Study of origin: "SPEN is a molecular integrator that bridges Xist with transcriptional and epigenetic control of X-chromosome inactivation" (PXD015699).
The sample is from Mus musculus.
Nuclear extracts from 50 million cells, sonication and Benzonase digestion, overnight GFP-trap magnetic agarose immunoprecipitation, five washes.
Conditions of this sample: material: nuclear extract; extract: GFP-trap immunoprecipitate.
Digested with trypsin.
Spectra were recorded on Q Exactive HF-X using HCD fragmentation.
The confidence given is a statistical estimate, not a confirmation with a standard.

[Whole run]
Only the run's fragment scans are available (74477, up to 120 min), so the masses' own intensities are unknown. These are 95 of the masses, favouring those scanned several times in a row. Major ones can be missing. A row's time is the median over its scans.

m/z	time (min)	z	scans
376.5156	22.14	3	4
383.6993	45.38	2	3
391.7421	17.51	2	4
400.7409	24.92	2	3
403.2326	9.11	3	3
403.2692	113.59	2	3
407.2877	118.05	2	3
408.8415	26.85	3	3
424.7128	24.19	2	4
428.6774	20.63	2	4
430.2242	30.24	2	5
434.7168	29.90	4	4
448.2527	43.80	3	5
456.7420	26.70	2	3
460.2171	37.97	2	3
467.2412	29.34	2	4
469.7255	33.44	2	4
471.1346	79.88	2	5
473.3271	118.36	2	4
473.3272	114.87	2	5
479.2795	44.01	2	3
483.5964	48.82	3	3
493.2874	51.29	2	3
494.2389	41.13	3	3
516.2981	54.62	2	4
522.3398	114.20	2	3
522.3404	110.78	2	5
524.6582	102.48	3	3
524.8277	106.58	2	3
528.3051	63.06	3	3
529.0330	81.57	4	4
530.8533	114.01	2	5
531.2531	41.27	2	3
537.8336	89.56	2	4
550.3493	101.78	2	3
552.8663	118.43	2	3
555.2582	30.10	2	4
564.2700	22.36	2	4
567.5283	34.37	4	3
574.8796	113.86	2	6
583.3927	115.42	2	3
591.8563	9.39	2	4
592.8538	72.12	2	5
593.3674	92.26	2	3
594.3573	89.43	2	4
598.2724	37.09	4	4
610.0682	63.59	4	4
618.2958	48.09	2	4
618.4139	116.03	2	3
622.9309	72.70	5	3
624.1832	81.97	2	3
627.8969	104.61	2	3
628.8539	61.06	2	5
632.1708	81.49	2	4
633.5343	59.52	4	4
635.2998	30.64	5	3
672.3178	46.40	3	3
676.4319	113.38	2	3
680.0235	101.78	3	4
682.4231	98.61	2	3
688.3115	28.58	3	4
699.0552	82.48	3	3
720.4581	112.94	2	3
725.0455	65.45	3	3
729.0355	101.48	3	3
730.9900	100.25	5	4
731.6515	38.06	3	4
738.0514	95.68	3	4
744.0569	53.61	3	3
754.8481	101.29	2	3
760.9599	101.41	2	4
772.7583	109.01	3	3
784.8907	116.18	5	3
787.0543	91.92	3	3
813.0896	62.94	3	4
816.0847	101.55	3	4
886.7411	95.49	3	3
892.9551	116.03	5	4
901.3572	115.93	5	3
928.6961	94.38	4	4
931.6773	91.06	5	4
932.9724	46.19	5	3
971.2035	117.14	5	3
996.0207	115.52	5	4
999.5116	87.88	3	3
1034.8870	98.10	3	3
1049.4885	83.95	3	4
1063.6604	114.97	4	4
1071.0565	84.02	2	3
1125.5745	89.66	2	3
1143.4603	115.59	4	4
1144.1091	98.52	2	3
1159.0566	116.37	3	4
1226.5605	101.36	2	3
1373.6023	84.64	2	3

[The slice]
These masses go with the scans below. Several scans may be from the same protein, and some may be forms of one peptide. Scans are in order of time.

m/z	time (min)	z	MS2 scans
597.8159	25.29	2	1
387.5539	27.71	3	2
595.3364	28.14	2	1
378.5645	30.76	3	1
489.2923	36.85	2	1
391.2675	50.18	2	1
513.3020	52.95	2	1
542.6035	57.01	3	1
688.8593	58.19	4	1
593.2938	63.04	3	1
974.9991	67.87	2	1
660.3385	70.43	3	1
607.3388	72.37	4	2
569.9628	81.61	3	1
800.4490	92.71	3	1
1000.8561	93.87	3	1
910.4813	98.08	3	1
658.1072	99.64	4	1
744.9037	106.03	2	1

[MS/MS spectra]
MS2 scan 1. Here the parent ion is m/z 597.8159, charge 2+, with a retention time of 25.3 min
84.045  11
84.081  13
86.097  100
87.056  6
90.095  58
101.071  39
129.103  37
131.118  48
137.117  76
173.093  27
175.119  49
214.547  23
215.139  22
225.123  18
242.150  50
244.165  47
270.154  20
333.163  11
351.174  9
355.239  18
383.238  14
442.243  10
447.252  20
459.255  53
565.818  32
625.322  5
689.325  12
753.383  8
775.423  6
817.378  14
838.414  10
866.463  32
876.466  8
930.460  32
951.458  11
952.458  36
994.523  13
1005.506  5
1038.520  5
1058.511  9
Peak identities: [(84.045, "imm. E-H2O"), (86.097, "imm. L/I"), (101.071, "imm. Q"), (565.818, "p-CH4SO++"), (625.322, "y5-CH4SO"), (689.325, "y5"), (817.378, "y6"), (866.463, "y7-CH4SO"), (930.460, "y7"), (994.523, "y8-CH4SO"), (1058.511, "y8")]
Putative peptide: K(+8.01)QLQDEM(+15.99)LR(+10.01) (0.70)

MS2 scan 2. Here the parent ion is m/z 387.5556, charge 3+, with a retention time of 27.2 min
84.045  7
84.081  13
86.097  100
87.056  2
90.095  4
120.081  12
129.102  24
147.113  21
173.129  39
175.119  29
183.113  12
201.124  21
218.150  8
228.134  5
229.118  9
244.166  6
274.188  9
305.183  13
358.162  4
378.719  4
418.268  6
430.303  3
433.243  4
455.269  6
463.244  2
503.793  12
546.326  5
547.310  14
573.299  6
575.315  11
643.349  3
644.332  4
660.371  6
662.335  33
Peak identities: [(84.081, "imm. K-NH3"), (86.097, "imm. L/I"), (129.102, "y1-H2O"), (147.113, "y1"), (173.129, "a2"), (183.113, "b2-H2O"), (201.124, "b2"), (218.150, "y2"), (305.183, "y3")]
Putative peptide: TVLSLSPASSAK (0.90) / TKEGVVEITGK (0.05)
The fragments do not clearly separate these candidates.
Likely co-fragmented peptide: LDELSAK/2 at m/z 388.21, with b2 229.118, b3 358.162, y4 418.268, y5 547.310, y6 662.335

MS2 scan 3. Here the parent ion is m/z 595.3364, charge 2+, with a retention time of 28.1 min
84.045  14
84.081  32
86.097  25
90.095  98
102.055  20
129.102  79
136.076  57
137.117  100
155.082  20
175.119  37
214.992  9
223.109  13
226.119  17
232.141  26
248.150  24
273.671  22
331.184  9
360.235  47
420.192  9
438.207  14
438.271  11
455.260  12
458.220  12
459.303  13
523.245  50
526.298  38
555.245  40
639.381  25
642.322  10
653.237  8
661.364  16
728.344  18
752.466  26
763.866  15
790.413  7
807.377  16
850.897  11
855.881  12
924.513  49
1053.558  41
Peak identities: [(84.045, "imm. E-H2O"), (86.097, "imm. L/I"), (102.055, "imm. E"), (248.150, "b2-H2O"), (438.207, "b4"), (455.260, "y4"), (526.298, "y5"), (639.381, "y6"), (752.466, "y7"), (924.513, "y9"), (1053.558, "y10")]
Putative peptide: K(+8.01)EGDLLAAQAR(+10.01) (0.99)

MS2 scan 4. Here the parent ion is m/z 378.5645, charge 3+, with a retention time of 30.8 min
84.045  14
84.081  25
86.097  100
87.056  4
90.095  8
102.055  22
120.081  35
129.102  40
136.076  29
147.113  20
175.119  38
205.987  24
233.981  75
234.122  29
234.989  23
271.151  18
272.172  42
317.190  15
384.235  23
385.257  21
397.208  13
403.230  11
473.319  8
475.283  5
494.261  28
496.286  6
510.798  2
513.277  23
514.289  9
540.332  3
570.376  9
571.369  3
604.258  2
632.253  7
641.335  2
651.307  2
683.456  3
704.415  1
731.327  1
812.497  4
Peak identities: [(84.045, "imm. E-H2O"), (84.081, "imm. K-NH3"), (86.097, "imm. L/I"), (102.055, "imm. E"), (175.119, "y1"), (317.190, "y8+++"), (397.208, "int. ELPG"), (473.319, "y4"), (475.283, "y8++"), (510.798, "y9++"), (570.376, "y5"), (683.456, "y6"), (812.497, "y7")]
Putative peptide: LAHELPGIKR (0.99)

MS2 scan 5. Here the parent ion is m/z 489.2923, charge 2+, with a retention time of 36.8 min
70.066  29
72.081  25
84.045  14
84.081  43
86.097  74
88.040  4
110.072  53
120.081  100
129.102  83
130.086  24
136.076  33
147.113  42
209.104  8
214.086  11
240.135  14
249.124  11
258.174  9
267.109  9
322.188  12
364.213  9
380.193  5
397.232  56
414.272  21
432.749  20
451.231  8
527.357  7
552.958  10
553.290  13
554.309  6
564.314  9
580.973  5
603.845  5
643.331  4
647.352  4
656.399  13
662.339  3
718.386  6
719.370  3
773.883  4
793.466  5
Compared with scan 4, the neutral mass is about 156.10 Da lighter. Moved by the same mass, divided by the ion's charge: scan 4's y5 to 414.272 (y4 here), y6 to 527.357 (y5 here), y7 to 656.399 (y6 here), y8++ to 397.232 (y7++ here), y9++ to 432.749 (y8++ here).
Peak identities: [(70.066, "imm. P"), (84.045, "imm. E-H2O"), (84.081, "imm. K-NH3"), (86.097, "imm. L/I"), (110.072, "imm. H"), (129.102, "y1-H2O"), (130.086, "y1-NH3"), (147.113, "y1"), (209.104, "int. AH"), (267.109, "int. HE"), (322.188, "b3"), (380.193, "int. HEL"), (397.232, "y7++"), (414.272, "y4"), (432.749, "y8++"), (451.231, "b4"), (527.357, "y5"), (564.314, "b5"), (656.399, "y6"), (718.386, "b7")]
Putative peptide: LAHELPGIK (0.99)

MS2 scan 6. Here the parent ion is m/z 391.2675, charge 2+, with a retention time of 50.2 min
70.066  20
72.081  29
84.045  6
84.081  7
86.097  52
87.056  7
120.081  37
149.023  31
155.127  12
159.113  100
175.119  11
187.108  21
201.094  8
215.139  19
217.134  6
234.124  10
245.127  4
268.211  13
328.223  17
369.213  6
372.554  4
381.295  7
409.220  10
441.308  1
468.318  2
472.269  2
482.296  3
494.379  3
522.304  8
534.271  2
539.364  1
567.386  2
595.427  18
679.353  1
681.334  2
Peak identities: [(72.081, "imm. V"), (86.097, "imm. L/I"), (155.127, "y1"), (215.139, "b2"), (268.211, "y2"), (328.223, "b3")]
Putative peptide: TLLSVLK(+8.01) (0.95)

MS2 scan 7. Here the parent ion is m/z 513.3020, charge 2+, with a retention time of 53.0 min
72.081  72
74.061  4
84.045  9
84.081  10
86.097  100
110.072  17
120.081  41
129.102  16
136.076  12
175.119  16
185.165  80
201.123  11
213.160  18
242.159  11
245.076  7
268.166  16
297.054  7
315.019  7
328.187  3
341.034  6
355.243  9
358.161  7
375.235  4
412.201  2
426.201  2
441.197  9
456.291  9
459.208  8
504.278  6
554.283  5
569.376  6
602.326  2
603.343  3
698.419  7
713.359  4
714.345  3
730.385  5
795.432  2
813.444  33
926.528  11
Peak identities: [(72.081, "imm. V"), (74.061, "imm. T"), (84.045, "imm. E-H2O"), (86.097, "imm. L/I"), (185.165, "a2"), (201.123, "int. LS"), (213.160, "b2"), (242.159, "y2"), (245.076, "int. DE"), (328.187, "b3"), (355.243, "y3"), (358.161, "int. LDE"), (456.291, "y4"), (459.208, "int. DELT"), (569.376, "y5"), (698.419, "y6"), (795.432, "y7-H2O"), (813.444, "y7"), (926.528, "y8")]
Putative peptide: VLDELTLSK(+8.01) (0.99)

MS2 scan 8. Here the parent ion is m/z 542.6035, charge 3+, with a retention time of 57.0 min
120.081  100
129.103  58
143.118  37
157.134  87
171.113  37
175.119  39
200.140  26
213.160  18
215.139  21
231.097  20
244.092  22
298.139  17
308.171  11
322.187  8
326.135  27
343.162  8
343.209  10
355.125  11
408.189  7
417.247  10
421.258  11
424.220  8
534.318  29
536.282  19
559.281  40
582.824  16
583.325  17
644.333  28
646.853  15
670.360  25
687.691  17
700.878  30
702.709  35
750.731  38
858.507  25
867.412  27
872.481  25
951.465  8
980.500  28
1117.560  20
Peak identities: [(120.081, "imm. F"), (129.103, "y1-H2O"), (143.118, "a2"), (171.113, "b2"), (424.220, "y3"), (951.465, "y7")]
Putative peptide: LGLEDFDFKHYNK (0.50)

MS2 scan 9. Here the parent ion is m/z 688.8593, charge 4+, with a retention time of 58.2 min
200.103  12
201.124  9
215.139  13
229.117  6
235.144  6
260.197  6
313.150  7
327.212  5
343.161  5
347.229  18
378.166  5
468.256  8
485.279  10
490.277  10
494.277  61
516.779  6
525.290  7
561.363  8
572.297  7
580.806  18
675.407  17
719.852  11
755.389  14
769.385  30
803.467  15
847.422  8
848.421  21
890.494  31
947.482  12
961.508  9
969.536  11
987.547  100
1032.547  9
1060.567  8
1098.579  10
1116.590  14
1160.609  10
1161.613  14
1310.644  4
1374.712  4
Peak identities: [(200.103, "int. AQ"), (201.124, "int. IS"), (215.139, "int. TI"), (229.117, "int. DI"), (260.197, "y2"), (313.150, "int. PSQ"), (327.212, "b3"), (343.161, "int. QVD"), (347.229, "y3"), (378.166, "int. VDY"), (490.277, "b4"), (494.277, "y9++"), (516.779, "b9++"), (561.363, "y5"), (572.297, "b10-NH3++"), (580.806, "b10++"), (675.407, "y6"), (769.385, "b13++"), (803.467, "y7"), (848.421, "b7"), (890.494, "y8"), (961.508, "b8"), (969.536, "y9-H2O"), (987.547, "y9"), (1032.547, "b9"), (1098.579, "y10-H2O"), (1116.590, "y10"), (1160.609, "b10"), (1161.613, "b10 M+1"), (1374.712, "b12")]
Putative peptide: RGIYKDDIAQVDYVEPSQNTISLK (0.99)

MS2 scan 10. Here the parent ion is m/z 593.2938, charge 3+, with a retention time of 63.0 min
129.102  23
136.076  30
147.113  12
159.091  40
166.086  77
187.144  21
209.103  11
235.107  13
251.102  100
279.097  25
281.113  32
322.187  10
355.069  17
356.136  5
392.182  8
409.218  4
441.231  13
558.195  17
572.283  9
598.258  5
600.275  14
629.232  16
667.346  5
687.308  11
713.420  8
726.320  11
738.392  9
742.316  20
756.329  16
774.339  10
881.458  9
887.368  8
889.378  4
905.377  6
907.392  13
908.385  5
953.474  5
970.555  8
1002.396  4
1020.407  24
Peak identities: [(129.102, "y1-H2O"), (147.113, "y1"), (356.136, "b3"), (598.258, "b5"), (667.346, "y5"), (726.320, "b6"), (738.392, "y6"), (953.474, "y8")]
Putative peptide: MSHIEQVSQAMFELK (0.90)

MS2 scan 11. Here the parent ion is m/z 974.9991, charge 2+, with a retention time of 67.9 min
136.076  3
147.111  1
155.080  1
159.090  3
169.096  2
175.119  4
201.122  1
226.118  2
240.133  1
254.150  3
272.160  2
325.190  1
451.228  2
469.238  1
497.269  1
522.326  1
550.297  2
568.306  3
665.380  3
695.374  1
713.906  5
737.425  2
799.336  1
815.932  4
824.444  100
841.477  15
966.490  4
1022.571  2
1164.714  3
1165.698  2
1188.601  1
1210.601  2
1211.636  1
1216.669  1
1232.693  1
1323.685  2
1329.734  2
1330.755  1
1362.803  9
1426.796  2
Peak identities: [(159.090, "imm. W"), (169.096, "int. PA"), (175.119, "y1"), (815.932, "y15-NH3++"), (824.444, "y15++"), (966.490, "p-NH3++"), (1210.601, "y11"), (1323.685, "y12")]
Putative peptide: WDPARLNESTTFVLGSR (0.90)

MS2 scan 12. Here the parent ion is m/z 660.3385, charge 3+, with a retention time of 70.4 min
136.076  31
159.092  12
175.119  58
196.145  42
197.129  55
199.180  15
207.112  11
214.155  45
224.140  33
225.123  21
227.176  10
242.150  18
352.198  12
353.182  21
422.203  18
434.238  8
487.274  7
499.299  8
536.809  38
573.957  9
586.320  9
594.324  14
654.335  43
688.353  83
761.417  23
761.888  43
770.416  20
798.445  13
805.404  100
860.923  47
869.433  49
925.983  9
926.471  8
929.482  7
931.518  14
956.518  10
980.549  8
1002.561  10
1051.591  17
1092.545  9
Peak identities: [(175.119, "y1"), (214.155, "a2"), (224.140, "b2-H2O"), (225.123, "b2-NH3"), (242.150, "b2"), (352.198, "b3-H2O"), (353.182, "b3-NH3"), (487.274, "y8++"), (536.809, "y9++"), (594.324, "y10++"), (654.335, "p-H2O+++"), (688.353, "y12++"), (761.888, "y13++"), (805.404, "y14++"), (860.923, "y15-NH3++"), (869.433, "y15++"), (925.983, "y16++"), (956.518, "y8-NH3")]
Putative peptide: QLQSFGMDVTLLEARDR (0.99)
Likely co-fragmented peptide: LLYMAIDGVAPR/2 at m/z 659.86, with b2 227.176, y5 499.299, y8 798.445, y9 929.482, y10 1092.545

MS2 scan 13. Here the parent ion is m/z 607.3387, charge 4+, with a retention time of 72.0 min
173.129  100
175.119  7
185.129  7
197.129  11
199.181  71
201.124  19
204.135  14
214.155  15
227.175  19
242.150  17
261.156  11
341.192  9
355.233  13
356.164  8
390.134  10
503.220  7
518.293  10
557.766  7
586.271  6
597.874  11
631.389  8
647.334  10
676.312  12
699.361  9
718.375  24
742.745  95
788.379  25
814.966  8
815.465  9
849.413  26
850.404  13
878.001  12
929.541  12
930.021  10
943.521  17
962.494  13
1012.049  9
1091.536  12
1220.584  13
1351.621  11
Peak identities: [(173.129, "a2"), (201.124, "b2"), (204.135, "y2"), (341.192, "y3"), (586.271, "y5"), (699.361, "y6"), (742.745, "y19+++"), (814.966, "b14++"), (815.465, "b14++ M+1")]
Putative peptide: TVGVIVRLERETFQVLNMHGK (0.90)
Likely co-fragmented peptide: LIQLMEEIMAEKENK/3 at m/z 606.98, with b2 227.175, y2 261.156, b3 355.233, y4 518.293, y5 647.334, y6 718.375, y7 849.413, y8 962.494, y9 1091.536, y10 1220.584, y11 1351.621

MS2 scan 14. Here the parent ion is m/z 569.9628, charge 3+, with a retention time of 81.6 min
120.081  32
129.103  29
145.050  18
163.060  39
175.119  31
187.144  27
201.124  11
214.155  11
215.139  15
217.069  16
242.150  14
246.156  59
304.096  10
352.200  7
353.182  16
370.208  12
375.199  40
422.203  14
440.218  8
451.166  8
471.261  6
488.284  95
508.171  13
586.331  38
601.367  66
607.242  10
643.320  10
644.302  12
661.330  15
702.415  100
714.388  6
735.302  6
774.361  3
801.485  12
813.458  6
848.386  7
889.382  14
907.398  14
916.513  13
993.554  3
Peak identities: [(120.081, "imm. F"), (175.119, "y1"), (187.144, "int. TL-CO"), (201.124, "int. VT"), (214.155, "a2"), (215.139, "int. TL"), (242.150, "b2"), (246.156, "y2"), (304.096, "int. GMD"), (352.200, "b3-H2O"), (353.182, "b3-NH3"), (370.208, "b3"), (375.199, "y3"), (440.218, "b4-NH3"), (451.166, "int. FGMD"), (471.261, "y4-NH3"), (488.284, "y4"), (601.367, "y5"), (643.320, "b6-H2O"), (644.302, "b6-NH3"), (661.330, "b6"), (702.415, "y6"), (774.361, "b7-H2O"), (801.485, "y7"), (889.382, "b8-H2O"), (907.398, "b8"), (916.513, "y8")]
Putative peptide: QLQSFGMDVTLLEAR (0.99)

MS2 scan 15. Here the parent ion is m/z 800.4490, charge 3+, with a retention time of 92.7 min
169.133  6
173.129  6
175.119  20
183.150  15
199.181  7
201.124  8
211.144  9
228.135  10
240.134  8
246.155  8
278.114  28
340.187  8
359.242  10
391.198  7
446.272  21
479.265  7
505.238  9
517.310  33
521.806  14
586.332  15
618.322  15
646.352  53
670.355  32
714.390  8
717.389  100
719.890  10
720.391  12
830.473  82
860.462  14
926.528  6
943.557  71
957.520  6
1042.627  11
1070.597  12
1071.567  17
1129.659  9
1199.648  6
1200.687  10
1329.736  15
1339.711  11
Peak identities: [(173.129, "int. SL-CO"), (175.119, "y1"), (183.150, "int. PI-CO"), (201.124, "int. SL"), (211.144, "int. PI"), (228.135, "int. NL"), (246.155, "y2"), (278.114, "b2"), (340.187, "int. PIE"), (359.242, "y3"), (391.198, "b3"), (446.272, "y4"), (479.265, "b8++"), (505.238, "b4"), (517.310, "y5"), (618.322, "b5"), (646.352, "y6"), (670.355, "b12-H2O++"), (717.389, "y7"), (719.890, "b13-H2O++"), (720.391, "b13-H2O++ M+1"), (830.473, "y8"), (860.462, "b7"), (926.528, "y9-NH3"), (943.557, "y9"), (957.520, "b8"), (1042.627, "y10"), (1070.597, "b9"), (1129.659, "y11"), (1199.648, "b10"), (1200.687, "y12"), (1329.736, "y13"), (1339.711, "b12-H2O")]
Putative peptide: YNLNIKNPIEASVLLAEASLAR (0.99)

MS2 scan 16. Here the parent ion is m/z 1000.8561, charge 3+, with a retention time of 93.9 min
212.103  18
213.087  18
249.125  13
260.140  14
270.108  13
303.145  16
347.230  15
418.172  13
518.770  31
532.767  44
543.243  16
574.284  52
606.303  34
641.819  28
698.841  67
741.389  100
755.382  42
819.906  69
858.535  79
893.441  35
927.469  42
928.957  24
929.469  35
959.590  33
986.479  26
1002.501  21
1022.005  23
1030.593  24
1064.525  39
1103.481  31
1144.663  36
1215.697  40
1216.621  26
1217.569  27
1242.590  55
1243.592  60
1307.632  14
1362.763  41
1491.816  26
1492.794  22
Peak identities: [(347.230, "y3"), (532.767, "b8++"), (606.303, "b9++"), (641.819, "b10++"), (698.841, "b11++"), (741.389, "b6"), (755.382, "b12++"), (819.906, "b13++"), (858.535, "y8"), (893.441, "b14++"), (927.469, "b7"), (928.957, "b15++"), (959.590, "y9"), (1064.525, "b8"), (1144.663, "y11"), (1215.697, "y12"), (1362.763, "y13"), (1491.816, "y14")]
Putative peptide: DRQILDWHFANLEFANATPLSTLSLK (0.99)

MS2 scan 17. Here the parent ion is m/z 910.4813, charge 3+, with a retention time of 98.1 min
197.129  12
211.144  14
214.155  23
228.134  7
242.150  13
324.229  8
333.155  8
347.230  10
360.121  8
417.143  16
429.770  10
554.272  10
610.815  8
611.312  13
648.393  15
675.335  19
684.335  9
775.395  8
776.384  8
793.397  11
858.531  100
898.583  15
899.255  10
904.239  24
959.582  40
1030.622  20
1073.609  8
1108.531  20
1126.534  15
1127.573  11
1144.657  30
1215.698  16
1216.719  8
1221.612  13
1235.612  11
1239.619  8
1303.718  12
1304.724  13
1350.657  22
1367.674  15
Against scan 16, this peptide measures about 271.12 Da lighter. Recurring here: scan 16's y3, y8, y9, y11 and y12. Shifted by that mass, divided by the ion's charge: scan 16's b8 to 793.397 (b6 here), b13++ to 684.335 (b11++ here).
Peak identities: [(211.144, "int. PL"), (214.155, "a2"), (228.134, "int. NL"), (242.150, "b2"), (333.155, "int. FAN"), (347.230, "y3"), (429.770, "y8++"), (554.272, "b9-H2O++"), (610.815, "b10-H2O++"), (611.312, "b10-NH3++"), (648.393, "y6"), (675.335, "b11-H2O++"), (684.335, "b11++"), (775.395, "b6-H2O"), (776.384, "b6-NH3"), (793.397, "b6"), (858.531, "y8"), (959.582, "y9"), (1030.622, "y10"), (1108.531, "b9-NH3"), (1144.657, "y11"), (1215.698, "y12"), (1221.612, "b10-NH3"), (1235.612, "b22++"), (1350.657, "b11-NH3"), (1367.674, "b11")]
Putative peptide: QILDWHFANLEFANATPLSTLSLK (0.90)

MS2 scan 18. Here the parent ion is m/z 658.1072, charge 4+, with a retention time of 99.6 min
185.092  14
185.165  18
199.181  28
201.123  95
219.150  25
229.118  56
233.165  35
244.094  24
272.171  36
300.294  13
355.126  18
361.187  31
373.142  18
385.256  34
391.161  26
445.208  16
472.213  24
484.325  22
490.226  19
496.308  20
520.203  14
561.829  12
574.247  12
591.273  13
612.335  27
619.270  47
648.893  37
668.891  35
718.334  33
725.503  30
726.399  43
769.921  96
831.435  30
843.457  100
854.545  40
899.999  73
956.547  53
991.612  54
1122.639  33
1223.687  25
Peak identities: [(201.123, "a2"), (229.118, "b2"), (244.094, "int. EN"), (272.171, "y2"), (361.187, "int. NFV"), (385.256, "y3"), (391.161, "int. ENF"), (484.325, "y4"), (490.226, "int. ENFV"), (496.308, "y8++"), (520.203, "int. EENF"), (561.829, "y9++"), (591.273, "a5"), (619.270, "b5"), (668.891, "y11++"), (718.334, "b6"), (725.503, "y6"), (726.399, "y12++"), (769.921, "y13++"), (831.435, "b7"), (843.457, "y14++"), (854.545, "y7"), (899.999, "y15++"), (956.547, "y16++"), (991.612, "y8"), (1122.639, "y9"), (1223.687, "y10")]
Putative peptide: VEENFVILFSDLTMHELKVLPR (0.99)

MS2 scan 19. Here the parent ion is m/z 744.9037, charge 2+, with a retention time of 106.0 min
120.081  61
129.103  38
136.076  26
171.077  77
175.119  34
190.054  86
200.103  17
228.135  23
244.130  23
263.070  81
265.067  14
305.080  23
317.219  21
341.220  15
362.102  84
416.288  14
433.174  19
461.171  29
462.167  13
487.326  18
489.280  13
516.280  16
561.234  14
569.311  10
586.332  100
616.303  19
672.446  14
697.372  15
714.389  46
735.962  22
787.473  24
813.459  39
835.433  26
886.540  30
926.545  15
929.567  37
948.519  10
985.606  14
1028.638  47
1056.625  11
Peak identities: [(129.103, "y1-H2O"), (190.054, "b1"), (228.135, "int. AVG"), (305.080, "b2"), (317.219, "y3"), (341.220, "int. IAVG"), (362.102, "b3"), (416.288, "y4"), (433.174, "a4"), (461.171, "b4"), (487.326, "y5"), (929.567, "y9"), (1028.638, "y10")]
Putative peptide: (+42.01)-M(+15.99)DGVVTDLIAVGLK (0.99)

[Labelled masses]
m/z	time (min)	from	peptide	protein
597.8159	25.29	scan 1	K(+8.01)QLQDEM(+15.99)LR(+10.01) (uncertain)	Lmna, if the peptide is right
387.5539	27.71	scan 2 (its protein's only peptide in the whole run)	TVLSLSPASSAK	Cdk5r2 (rests on one peptide)
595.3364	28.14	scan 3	K(+8.01)EGDLLAAQAR(+10.01)	Lmna
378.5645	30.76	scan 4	LAHELPGIKR	Dnttip1
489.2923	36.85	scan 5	LAHELPGIK	Dnttip1
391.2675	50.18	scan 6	TLLSVLK(+8.01)	Dppa3 (or a close relative)
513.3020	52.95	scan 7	VLDELTLSK(+8.01)	-
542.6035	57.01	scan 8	LGLEDFDFKHYNK (uncertain)	Pan2, if the peptide is right
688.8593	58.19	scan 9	RGIYKDDIAQVDYVEPSQNTISLK	Supt5h
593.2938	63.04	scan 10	MSHIEQVSQAMFELK	Dppa5a (or a close relative)
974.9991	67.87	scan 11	WDPARLNESTTFVLGSR	Dnttip1
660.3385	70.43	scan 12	QLQSFGMDVTLLEARDR	Kdm1a
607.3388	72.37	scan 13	TVGVIVRLERETFQVLNMHGK	Supt5h
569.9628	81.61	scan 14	QLQSFGMDVTLLEAR	Kdm1a
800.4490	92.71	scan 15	YNLNIKNPIEASVLLAEASLAR	Pan2
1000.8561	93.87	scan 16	DRQILDWHFANLEFANATPLSTLSLK	Kdm1a
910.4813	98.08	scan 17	QILDWHFANLEFANATPLSTLSLK	Kdm1a
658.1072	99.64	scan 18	VEENFVILFSDLTMHELKVLPR	Supt5h
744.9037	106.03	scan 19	(+42.01)-M(+15.99)DGVVTDLIAVGLK	Ptbp3

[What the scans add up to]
- Scans 4, 5 and 11: 3 peptides of Deoxynucleotidyltransferase terminal-interacting protein 1 (Dnttip1, Q99LB0). These scans cover residues 139-148 and 201-217 of its 328 residues.
- Scans 9, 13 and 18: 3 peptides of Transcription elongation factor SPT5 (Supt5h, O55201). These scans cover residues 281-304, 493-514 and 544-564 of its 1082 residues.
- Scans 12, 14, 16 and 17: 4 peptides of Lysine-specific histone demethylase 1A (Kdm1a, Q6ZQ88). These scans cover residues 297-313 and 526-551 of its 853 residues.